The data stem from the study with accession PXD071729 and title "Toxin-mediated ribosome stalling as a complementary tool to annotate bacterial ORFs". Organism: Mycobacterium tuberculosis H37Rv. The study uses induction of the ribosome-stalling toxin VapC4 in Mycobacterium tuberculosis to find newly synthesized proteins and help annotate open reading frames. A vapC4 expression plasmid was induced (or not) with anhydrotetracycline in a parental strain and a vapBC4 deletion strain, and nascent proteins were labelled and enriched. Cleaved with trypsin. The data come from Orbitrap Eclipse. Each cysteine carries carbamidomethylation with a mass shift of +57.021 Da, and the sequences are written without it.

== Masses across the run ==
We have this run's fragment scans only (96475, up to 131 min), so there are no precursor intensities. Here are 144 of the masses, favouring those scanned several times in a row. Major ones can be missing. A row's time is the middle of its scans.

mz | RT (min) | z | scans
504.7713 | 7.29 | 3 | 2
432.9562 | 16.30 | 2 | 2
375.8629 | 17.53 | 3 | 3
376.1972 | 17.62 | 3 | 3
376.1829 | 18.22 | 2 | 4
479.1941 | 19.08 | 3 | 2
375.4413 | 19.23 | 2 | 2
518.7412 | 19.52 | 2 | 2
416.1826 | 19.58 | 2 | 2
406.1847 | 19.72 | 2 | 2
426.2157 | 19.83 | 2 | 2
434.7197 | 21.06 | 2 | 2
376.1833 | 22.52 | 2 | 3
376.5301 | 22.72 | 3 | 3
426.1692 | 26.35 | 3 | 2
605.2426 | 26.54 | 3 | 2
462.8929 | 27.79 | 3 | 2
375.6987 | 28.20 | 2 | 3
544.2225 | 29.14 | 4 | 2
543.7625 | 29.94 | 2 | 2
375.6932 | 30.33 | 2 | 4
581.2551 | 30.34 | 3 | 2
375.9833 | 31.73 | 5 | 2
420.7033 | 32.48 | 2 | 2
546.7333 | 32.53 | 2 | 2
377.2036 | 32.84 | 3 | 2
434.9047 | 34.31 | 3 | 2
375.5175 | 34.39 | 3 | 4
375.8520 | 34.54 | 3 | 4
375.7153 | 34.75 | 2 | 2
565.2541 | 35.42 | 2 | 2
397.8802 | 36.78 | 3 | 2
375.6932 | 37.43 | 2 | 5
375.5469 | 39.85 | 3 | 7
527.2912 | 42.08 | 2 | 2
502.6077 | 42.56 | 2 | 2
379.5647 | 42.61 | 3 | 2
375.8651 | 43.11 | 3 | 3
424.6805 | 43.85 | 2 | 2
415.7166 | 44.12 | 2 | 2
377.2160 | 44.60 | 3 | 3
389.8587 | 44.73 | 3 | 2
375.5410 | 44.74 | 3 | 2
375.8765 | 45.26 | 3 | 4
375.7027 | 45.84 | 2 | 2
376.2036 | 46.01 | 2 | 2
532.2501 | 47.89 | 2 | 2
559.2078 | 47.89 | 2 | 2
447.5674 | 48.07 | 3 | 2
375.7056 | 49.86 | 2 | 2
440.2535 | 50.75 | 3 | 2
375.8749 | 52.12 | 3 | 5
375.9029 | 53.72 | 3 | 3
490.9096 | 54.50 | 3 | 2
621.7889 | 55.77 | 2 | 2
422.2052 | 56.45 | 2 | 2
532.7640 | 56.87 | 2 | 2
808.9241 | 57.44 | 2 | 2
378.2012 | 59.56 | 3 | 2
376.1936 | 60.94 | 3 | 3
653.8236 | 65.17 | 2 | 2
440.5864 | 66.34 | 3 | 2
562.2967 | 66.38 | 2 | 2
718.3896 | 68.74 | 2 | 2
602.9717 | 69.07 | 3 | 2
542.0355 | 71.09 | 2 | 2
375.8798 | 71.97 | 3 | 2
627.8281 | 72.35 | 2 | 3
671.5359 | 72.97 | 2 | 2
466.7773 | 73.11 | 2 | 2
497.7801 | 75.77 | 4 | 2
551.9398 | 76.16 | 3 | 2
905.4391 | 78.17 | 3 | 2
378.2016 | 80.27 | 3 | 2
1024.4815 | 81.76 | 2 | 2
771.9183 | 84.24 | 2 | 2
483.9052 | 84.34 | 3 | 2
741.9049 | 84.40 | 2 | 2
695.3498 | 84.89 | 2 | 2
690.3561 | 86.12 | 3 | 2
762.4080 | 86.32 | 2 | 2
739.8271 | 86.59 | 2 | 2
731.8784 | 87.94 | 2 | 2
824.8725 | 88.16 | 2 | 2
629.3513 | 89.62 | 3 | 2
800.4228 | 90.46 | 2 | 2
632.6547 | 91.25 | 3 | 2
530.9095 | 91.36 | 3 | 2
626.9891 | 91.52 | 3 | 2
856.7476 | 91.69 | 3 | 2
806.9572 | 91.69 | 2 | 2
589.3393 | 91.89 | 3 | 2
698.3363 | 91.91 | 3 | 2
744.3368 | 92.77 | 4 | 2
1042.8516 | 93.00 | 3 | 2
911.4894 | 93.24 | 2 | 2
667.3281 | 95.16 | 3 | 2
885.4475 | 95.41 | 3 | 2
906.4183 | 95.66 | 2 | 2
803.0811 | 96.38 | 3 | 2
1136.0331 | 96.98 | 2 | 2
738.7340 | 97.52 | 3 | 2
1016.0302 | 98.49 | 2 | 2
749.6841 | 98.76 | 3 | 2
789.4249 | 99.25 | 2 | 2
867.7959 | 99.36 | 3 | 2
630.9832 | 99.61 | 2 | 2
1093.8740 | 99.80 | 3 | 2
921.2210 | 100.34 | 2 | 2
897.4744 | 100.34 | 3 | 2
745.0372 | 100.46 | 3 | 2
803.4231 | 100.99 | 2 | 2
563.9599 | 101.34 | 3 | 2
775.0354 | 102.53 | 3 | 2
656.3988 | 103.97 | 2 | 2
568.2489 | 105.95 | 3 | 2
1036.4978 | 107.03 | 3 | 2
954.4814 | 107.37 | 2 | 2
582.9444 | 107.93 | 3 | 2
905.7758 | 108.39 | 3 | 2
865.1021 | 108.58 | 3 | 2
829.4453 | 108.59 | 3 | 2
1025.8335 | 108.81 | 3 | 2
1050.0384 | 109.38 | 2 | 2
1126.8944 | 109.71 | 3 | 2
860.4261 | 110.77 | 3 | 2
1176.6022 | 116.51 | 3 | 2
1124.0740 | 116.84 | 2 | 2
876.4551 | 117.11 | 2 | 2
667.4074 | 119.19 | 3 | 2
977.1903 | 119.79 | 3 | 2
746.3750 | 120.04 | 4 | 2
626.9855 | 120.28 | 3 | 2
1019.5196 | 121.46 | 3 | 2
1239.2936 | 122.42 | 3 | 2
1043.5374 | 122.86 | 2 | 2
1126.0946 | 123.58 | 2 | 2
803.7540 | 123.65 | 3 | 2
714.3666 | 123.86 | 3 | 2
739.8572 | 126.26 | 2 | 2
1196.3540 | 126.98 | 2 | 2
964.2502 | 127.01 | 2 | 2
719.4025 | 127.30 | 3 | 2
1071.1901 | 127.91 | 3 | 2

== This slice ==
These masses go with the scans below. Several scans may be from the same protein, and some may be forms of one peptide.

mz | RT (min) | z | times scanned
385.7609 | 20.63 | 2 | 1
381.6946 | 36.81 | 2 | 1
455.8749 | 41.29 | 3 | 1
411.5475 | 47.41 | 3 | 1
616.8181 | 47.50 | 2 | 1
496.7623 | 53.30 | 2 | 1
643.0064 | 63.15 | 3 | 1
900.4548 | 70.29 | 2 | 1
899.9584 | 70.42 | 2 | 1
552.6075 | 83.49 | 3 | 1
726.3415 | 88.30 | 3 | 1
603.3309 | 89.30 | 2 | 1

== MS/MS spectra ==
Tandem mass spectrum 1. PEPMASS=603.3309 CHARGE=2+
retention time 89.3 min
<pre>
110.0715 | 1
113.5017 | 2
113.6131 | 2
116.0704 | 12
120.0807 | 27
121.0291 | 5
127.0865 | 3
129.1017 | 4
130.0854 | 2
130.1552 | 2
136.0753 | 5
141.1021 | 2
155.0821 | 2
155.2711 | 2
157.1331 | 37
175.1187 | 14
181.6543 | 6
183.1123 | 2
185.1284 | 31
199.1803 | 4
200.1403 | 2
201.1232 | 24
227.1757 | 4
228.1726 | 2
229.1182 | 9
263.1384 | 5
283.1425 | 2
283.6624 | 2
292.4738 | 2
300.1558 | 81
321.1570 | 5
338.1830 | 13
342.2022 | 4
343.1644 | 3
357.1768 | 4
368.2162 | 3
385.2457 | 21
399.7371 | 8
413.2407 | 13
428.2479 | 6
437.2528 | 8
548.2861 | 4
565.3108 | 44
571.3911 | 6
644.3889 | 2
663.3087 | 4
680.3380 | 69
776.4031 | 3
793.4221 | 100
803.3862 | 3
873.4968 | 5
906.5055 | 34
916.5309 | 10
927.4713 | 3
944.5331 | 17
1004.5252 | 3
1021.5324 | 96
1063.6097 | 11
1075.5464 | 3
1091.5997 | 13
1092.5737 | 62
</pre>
Matched peaks:
- 175.1187: y1
- 338.1830: y2
- 437.2528: y3
- 565.3108: y4
- 680.3380: y5
- 793.4221: y6
- 906.5055: y7
- 1021.5324: y8
- 1092.5737: y9
- 185.1284: b2
- 300.1558: b3
- 413.2407: b4
- 321.1570: y2-NH3
- 548.2861: y4-NH3
- 663.3087: y5-NH3
- 776.4031: y6-NH3
- 1075.5464: y9-NH3
- 157.1331: a2
- 385.2457: a4
- 199.1803: int. IL-CO
- 201.1232: int. DI-CO
- 227.1757: int. IL
- 229.1182: int. DI
- 263.1384: int. VY
- 342.2022: int. DIL
- 343.1644: int. DQV
- 357.1768: int. LDQ
- 136.0753: immonium Y
Best hit: IADILDQVYR
Est. probability: 99%

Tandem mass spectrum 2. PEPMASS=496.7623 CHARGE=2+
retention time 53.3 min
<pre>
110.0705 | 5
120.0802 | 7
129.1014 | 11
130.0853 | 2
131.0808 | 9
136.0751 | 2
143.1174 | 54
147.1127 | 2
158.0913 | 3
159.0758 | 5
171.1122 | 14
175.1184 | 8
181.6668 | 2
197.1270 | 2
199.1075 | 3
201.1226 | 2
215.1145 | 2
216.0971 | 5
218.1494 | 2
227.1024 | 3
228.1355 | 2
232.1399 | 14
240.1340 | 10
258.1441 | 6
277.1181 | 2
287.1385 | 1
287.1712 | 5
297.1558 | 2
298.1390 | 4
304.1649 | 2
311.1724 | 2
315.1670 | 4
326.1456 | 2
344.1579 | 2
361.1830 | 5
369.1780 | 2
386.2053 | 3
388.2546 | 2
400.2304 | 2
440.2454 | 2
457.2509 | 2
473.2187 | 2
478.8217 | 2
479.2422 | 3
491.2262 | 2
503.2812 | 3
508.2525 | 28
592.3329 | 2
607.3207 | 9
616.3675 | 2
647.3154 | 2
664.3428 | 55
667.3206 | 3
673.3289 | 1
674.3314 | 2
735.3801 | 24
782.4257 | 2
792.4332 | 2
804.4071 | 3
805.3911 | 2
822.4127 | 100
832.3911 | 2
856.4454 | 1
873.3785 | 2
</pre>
Matched peaks:
- 175.1184: y1
- 232.1399: y2
- 361.1830: y3
- 508.2525: y4
- 607.3207: y5
- 304.1649: y5^2
- 664.3428: y6
- 735.3801: y7
- 822.4127: y8
- 171.1122: b2
- 258.1441: b3
- 386.2053: b5
- 158.0913: y1-NH3
- 215.1145: y2-NH3
- 344.1579: y3-NH3
- 491.2262: y4-NH3
- 647.3154: y6-NH3
- 804.4071: y8-H2O
- 805.3911: y8-NH3
- 240.1340: b3-H2O
- 311.1724: b4-H2O
- 143.1174: a2
- 131.0808: int. SA-CO
- 159.0758: int. SA
- 216.0971: int. SAG
- 228.1355: int. AGV
- 277.1181: int. FE
- 315.1670: int. VSAG
- 120.0802: immonium F
Best hit: AVSAGVFEGR
Est. probability: 99%

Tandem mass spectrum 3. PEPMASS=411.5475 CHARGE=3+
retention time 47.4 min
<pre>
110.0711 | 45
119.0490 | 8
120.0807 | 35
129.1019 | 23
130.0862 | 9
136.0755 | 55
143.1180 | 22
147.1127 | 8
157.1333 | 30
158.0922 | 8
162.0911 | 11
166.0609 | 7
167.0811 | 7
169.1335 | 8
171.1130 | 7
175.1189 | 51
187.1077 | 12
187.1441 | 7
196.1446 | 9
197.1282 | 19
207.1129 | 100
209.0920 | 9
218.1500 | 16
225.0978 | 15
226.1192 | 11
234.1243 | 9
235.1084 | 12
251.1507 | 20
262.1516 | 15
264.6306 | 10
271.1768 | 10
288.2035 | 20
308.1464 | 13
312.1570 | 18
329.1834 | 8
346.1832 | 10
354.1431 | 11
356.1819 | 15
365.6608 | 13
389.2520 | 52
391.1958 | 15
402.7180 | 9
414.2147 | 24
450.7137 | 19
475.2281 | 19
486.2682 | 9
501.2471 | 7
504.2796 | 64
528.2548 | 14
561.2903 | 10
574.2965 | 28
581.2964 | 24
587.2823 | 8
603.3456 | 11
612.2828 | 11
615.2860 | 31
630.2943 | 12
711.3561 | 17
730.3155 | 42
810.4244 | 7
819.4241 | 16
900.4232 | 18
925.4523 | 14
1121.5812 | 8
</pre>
Matched peaks:
- 175.1189: y1
- 288.2035: y2
- 389.2520: y3
- 504.2796: y4
- 603.3456: y5
- 819.4241: y7
- 414.2147: b3
- 501.2471: b4
- 630.2943: b5
- 158.0922: y1-NH3
- 271.1768: y2-NH3
- 486.2682: y4-H2O
- 612.2828: b5-H2O
- 356.1819: b6-H2O^2
- 354.1431: int. HSE
- 110.0711: immonium H
- 136.0755: immonium Y
Best hit: YLHSEVDTLR
Est. probability: 99%
Probable co-eluting peptide: SFVGLDSHESR, charge 3, m/z 411.87; its peaks: b2 235.1084, y2 262.1516, b4 391.1958, y4 528.2548, y5 615.2860, y6 730.3155, y8 900.4232

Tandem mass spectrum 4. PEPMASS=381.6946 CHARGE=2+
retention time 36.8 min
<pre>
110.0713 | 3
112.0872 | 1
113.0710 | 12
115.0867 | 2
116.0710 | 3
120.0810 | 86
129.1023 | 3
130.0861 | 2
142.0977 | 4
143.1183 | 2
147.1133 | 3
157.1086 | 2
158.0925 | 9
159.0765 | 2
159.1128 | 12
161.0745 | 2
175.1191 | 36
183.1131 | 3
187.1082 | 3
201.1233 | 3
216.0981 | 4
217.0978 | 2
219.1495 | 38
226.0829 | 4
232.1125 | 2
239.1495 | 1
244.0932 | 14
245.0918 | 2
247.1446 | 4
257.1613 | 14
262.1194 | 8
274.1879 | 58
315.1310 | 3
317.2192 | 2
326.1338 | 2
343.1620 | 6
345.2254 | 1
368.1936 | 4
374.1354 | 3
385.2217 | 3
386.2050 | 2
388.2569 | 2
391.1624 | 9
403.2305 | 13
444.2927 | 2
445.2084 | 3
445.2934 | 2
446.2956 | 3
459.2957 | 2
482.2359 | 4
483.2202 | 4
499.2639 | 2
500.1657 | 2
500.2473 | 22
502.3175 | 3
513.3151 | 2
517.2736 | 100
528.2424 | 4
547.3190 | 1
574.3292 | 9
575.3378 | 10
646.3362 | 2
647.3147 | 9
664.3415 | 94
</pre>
Matched peaks:
- 147.1133: y1
- 317.2192: y3
- 388.2569: y4
- 459.2957: y5
- 129.1023: y1-H2O
- 130.0861: y1-NH3
- 161.0745: a2
Best hit: GMDAAGLK
Est. probability: 90%

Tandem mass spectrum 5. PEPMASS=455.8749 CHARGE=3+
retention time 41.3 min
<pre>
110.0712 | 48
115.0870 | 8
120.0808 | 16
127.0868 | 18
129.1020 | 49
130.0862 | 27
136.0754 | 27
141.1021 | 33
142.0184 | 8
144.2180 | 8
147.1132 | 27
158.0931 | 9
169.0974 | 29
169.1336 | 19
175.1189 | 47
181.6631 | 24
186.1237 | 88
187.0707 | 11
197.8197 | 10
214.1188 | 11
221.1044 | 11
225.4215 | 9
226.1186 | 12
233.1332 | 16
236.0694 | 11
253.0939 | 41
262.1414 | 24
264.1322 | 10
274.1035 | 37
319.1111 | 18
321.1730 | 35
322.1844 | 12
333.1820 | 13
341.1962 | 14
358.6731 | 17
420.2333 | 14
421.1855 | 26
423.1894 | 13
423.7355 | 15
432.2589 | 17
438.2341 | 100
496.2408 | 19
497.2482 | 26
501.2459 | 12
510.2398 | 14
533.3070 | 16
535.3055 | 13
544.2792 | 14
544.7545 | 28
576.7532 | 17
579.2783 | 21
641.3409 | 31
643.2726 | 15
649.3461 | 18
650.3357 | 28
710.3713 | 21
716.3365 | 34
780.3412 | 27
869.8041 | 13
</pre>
Matched peaks:
- 147.1132: y1
- 262.1414: y2
- 333.1820: y3
- 496.2408: y4
- 643.2726: y5
- 780.3412: y6
- 576.7532: y10^2
- 214.1188: b2
- 129.1020: y1-H2O
- 130.0862: y1-NH3
- 579.2783: y5-CH4SO
- 716.3365: y6-CH4SO
- 544.7545: y10-CH4SO^2
- 186.1237: a2
- 274.1035: int. SGE
- 110.0712: immonium H
- 136.0754: immonium Y
Best hit: NVSGEVHM(ox)YADK
Est. probability: 99%

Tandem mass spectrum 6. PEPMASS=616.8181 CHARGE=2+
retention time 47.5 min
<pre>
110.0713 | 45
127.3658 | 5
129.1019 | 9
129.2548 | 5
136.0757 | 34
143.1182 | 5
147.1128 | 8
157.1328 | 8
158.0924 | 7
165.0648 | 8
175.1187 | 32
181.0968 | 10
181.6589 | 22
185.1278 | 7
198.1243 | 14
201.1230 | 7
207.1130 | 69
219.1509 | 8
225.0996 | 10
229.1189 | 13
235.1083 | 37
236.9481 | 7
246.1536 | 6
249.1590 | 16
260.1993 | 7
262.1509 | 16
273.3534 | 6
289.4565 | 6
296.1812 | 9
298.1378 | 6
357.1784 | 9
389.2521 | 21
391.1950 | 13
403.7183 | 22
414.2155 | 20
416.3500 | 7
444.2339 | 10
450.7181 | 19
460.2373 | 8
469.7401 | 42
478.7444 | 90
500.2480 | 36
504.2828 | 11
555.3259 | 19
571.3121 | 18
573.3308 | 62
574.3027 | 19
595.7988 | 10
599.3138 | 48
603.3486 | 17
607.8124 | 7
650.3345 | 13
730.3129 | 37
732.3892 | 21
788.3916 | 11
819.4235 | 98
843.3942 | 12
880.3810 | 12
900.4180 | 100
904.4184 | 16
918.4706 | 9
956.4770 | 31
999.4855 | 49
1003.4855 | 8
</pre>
The same neutral mass as scan 3, in a different charge state and at about the same time. The peaks in common include scan 3's b3, y1, y3, y4, y5 and y7.
Matched peaks:
- 175.1187: y1
- 389.2521: y3
- 504.2828: y4
- 603.3486: y5
- 732.3892: y6
- 819.4235: y7
- 956.4770: y8
- 478.7444: y8^2
- 414.2155: b3
- 158.0924: y1-NH3
- 469.7401: y8-H2O^2
- 249.1590: a2
- 607.8124: parent-H2O^2
- 110.0713: immonium H
- 136.0757: immonium Y
Best hit: YLHSEVDTLR
Est. probability: 99%
Probable co-eluting peptide: SFVGLDSHESR, charge 2, m/z 617.30; its peaks: b2 235.1083, y2 262.1509, y3 391.1950, y6 730.3129, y7 843.3942, y8 900.4180, y9 999.4855

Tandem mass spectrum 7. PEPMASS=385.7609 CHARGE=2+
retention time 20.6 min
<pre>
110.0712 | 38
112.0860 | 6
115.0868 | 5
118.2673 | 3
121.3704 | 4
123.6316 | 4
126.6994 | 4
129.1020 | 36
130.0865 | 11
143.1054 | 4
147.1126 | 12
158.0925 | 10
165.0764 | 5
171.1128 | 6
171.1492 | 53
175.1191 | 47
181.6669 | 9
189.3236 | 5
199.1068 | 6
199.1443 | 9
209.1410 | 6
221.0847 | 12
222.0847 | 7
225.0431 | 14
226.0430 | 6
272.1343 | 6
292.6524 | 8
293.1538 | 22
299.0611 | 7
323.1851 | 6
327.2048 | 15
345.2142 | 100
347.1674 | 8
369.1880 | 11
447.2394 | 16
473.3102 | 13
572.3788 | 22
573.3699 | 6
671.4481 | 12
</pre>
Matched peaks:
- 147.1126: y1
- 345.2142: y3
- 473.3102: y4
- 572.3788: y5
- 671.4481: y6
- 199.1443: b2
- 129.1020: y1-H2O
- 130.0865: y1-NH3
- 327.2048: y3-H2O
- 171.1492: a2
- 171.1128: int. PT-CO
- 199.1068: int. PT
Best hit: VVVKPTK
Est. probability: 99%

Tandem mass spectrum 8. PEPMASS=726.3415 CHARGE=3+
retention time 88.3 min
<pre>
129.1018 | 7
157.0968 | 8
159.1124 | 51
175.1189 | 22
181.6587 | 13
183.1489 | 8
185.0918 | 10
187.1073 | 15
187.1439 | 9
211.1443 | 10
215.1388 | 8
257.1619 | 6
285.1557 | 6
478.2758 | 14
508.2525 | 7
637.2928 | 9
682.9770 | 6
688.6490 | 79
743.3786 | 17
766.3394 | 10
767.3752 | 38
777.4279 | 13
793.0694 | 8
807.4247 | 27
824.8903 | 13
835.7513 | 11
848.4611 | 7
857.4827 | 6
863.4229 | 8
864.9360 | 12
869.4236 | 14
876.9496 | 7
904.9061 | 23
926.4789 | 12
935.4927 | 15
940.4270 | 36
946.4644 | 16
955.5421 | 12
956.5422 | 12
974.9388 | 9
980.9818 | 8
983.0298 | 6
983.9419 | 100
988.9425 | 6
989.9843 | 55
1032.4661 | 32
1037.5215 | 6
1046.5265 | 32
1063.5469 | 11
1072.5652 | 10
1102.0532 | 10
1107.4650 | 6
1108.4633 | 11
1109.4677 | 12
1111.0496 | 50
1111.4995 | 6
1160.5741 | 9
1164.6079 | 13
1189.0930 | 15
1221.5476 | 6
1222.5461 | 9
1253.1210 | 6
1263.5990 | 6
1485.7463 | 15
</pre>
Matched peaks:
- 175.1189: y1
- 508.2525: y4
- 637.2928: y5
- 766.3394: y6
- 1263.5990: y10
- 767.3752: y12^2
- 824.8903: y13^2
- 904.9061: y14^2
- 940.4270: y15^2
- 983.9419: y16^2
- 1032.4661: y17^2
- 688.6490: y17^3
- 211.1443: b2
- 974.9388: y16-H2O^2
- 183.1489: a2
Best hit: LPSACDNRPLTWEEFADR
Est. probability: 99%
Probable co-eluting peptide: SVLTGAGVEISYDKPSHTQSAAAAEFLR, charge 4, m/z 727.12; its peaks: b2 187.1073, y7 777.4279, y8 848.4611, y9 935.4927, y11 1164.6079, y14 1485.7463

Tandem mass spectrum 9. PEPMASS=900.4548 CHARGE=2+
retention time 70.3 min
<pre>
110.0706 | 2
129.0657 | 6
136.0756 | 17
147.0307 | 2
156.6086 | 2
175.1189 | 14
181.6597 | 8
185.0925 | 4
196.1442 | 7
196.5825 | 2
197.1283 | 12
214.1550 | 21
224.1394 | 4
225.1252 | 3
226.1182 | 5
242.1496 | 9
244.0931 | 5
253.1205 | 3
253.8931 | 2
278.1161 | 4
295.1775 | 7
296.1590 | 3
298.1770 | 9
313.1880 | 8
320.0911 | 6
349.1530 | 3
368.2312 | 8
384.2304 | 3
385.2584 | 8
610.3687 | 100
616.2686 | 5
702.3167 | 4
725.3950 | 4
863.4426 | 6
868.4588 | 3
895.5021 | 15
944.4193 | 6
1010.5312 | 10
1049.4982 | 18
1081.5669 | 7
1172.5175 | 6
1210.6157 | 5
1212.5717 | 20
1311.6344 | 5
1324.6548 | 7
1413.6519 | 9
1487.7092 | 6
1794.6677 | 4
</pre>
Matched peaks:
- 175.1189: y1
- 385.2584: y3
- 610.3687: y5
- 725.3950: y6
- 895.5021: y8
- 1010.5312: y9
- 1081.5669: y10
- 1210.6157: y11
- 1324.6548: y12
- 1487.7092: y13
- 242.1496: b2
- 313.1880: b3
- 368.2312: y3-NH3
- 224.1394: b2-H2O
- 225.1252: b2-NH3
- 295.1775: b3-H2O
- 296.1590: b3-NH3
- 702.3167: b6-NH3
- 944.4193: b9-H2O
- 1172.5175: b11-H2O
- 214.1550: a2
- 226.1182: int. PQ
- 244.0931: int. NE
- 278.1161: int. YN
- 349.1530: int. AYN
- 136.0756: immonium Y
Best hit: QIAYNEAN(deam)GIDPQPLR
Est. probability: 99%

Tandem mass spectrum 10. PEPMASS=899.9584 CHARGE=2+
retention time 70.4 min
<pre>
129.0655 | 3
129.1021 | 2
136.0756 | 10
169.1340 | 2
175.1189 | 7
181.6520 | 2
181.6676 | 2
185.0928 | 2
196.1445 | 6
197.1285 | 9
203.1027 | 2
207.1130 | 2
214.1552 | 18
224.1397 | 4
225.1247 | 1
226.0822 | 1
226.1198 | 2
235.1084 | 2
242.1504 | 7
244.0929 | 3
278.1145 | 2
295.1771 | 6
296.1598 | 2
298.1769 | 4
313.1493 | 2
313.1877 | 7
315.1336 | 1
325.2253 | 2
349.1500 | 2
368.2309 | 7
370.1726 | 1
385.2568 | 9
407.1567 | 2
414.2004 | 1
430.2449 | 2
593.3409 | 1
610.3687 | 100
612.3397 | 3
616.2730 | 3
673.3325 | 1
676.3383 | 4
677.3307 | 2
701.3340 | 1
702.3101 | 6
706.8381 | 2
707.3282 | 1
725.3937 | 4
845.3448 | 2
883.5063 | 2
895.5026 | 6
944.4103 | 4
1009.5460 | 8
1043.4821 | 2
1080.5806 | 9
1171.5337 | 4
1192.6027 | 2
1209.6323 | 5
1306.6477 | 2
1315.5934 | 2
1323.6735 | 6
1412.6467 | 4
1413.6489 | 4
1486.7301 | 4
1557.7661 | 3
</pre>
Against scan 9, this peptide measures about 0.99 Da lighter. Recurring here: that scan's b2, b3, y1, y3, y5, y6 and y8. Moved by the same mass: scan 9's y9 to 1009.5460, y10 to 1080.5806, y11 to 1209.6323, y12 to 1323.6735, y13 to 1486.7301.
Matched peaks:
- 175.1189: y1
- 385.2568: y3
- 610.3687: y5
- 725.3937: y6
- 895.5026: y8
- 1009.5460: y9
- 1080.5806: y10
- 1209.6323: y11
- 1323.6735: y12
- 1486.7301: y13
- 1557.7661: y14
- 242.1504: b2
- 313.1877: b3
- 368.2309: y3-NH3
- 593.3409: y5-NH3
- 1192.6027: y11-NH3
- 1306.6477: y12-NH3
- 224.1397: b2-H2O
- 225.1247: b2-NH3
- 295.1771: b3-H2O
- 296.1598: b3-NH3
- 702.3101: b6-NH3
- 944.4103: b9-NH3
- 1171.5337: b11-H2O
- 214.1552: a2
- 207.1130: int. AY-CO
- 226.0822: int. NE-H2O
- 226.1198: int. PQ
- 235.1084: int. AY
- 244.0929: int. NE
- 278.1145: int. YN
- 349.1500: int. AYN
- 407.1567: int. YNE
- 136.0756: immonium Y
Best hit: QIAYNEANGIDPQPLR
Est. probability: 99%

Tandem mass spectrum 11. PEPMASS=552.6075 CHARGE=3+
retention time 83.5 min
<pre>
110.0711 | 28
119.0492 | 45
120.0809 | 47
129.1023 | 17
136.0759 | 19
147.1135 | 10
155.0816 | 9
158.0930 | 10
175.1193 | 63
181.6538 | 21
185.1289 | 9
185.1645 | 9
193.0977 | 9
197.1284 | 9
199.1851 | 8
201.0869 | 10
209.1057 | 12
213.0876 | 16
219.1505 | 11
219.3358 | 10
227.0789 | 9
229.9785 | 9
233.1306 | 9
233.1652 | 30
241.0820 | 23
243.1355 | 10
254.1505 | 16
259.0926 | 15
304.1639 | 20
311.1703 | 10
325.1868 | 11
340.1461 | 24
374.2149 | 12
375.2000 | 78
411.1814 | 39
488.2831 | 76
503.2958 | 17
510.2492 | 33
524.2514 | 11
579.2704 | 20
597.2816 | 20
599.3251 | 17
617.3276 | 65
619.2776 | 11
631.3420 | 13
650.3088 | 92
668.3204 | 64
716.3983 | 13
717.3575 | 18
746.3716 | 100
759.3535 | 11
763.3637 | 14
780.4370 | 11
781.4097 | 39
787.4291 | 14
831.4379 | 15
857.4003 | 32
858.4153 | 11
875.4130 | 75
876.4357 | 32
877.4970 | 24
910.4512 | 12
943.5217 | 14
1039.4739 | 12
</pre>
Matched peaks:
- 175.1193: y1
- 304.1639: y2
- 375.2000: y3
- 488.2831: y4
- 617.3276: y5
- 746.3716: y6
- 875.4130: y7
- 340.1461: b3
- 411.1814: b4
- 510.2492: b5
- 597.2816: b6
- 668.3204: b7
- 781.4097: b8
- 910.4512: b9
- 158.0930: y1-NH3
- 599.3251: y5-H2O
- 857.4003: y7-H2O
- 579.2704: b6-H2O
- 650.3088: b7-H2O
- 185.1289: int. AI
- 201.0869: int. AE
- 209.1057: int. AH
- 241.0820: int. EE-H2O
- 243.1355: int. IE
- 259.0926: int. EE
- 110.0711: immonium H
Best hit: MAHAVSAIEEELAER
Est. probability: 99%

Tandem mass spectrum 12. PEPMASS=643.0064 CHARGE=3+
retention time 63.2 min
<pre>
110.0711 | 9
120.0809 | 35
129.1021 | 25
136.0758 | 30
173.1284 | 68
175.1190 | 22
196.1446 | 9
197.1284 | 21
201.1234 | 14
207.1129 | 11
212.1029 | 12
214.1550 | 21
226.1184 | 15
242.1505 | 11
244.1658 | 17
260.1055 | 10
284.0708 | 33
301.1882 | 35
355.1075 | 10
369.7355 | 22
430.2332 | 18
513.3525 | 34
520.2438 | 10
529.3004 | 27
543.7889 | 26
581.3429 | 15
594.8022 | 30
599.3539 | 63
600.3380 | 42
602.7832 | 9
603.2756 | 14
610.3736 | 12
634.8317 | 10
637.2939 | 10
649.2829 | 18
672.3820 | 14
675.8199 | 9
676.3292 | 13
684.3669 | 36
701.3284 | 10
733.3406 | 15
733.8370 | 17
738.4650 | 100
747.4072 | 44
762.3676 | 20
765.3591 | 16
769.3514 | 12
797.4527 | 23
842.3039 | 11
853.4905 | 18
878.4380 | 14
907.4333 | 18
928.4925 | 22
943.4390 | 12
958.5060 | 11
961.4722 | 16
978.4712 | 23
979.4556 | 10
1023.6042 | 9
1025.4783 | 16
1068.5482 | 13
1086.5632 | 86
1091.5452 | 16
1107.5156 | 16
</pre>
Against scan 10, this peptide measures about 128.10 Da heavier. Recurring here: that scan's b2. Moved by the same mass: scan 10's y3 to 513.3525 (y4 here), y5 to 738.4650 (y6 here), y6 to 853.4905 (y7 here), y8 to 1023.6042 (y9 here).
Matched peaks:
- 513.3525: y4
- 738.4650: y6
- 369.7355: y6^2
- 853.4905: y7
- 1023.6042: y9
- 242.1505: b2
- 129.1021: y1-H2O
- 701.3284: b6-H2O
- 214.1550: a2
- 136.0758: immonium Y
Best hit: QIAYNEANGIDPQPLRK
Est. probability: 90%
Probable co-eluting peptide: TVGTMLGHELTK, charge 2, m/z 643.84; its peaks: b2 201.1234, y6 684.3669, y7 797.4527, y8 928.4925, y10 1086.5632

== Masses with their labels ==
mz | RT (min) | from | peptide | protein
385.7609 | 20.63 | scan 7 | VVVKPTK | uvrB
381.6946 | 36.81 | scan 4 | GMDAAGLK | uvrB
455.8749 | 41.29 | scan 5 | NVSGEVHM(ox)YADK | uvrB
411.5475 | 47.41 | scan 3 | YLHSEVDTLR | uvrB
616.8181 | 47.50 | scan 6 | YLHSEVDTLR | uvrB
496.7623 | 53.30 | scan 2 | AVSAGVFEGR | uvrB
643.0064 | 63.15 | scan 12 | QIAYNEANGIDPQPLRK | uvrB
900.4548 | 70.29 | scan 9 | QIAYNEAN(deam)GIDPQPLR | uvrB
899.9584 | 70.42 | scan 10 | QIAYNEANGIDPQPLR | uvrB
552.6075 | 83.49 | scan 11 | MAHAVSAIEEELAER | uvrB
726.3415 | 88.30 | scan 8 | LPSACDNRPLTWEEFADR | uvrB
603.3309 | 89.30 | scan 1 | IADILDQVYR | uvrB

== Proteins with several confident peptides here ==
- Scans 1, 2, 3, 4, 5, 6, 7, 8, 9, 10, 11 and 12: 10 peptides of UvrABC system protein B (uvrB, P9WFC7). These scans cover residues 278-292, 390-407, 445-451, 497-506, 567-578, 597-613, 615-624, 654-663 and 712-719 of its 719 residues.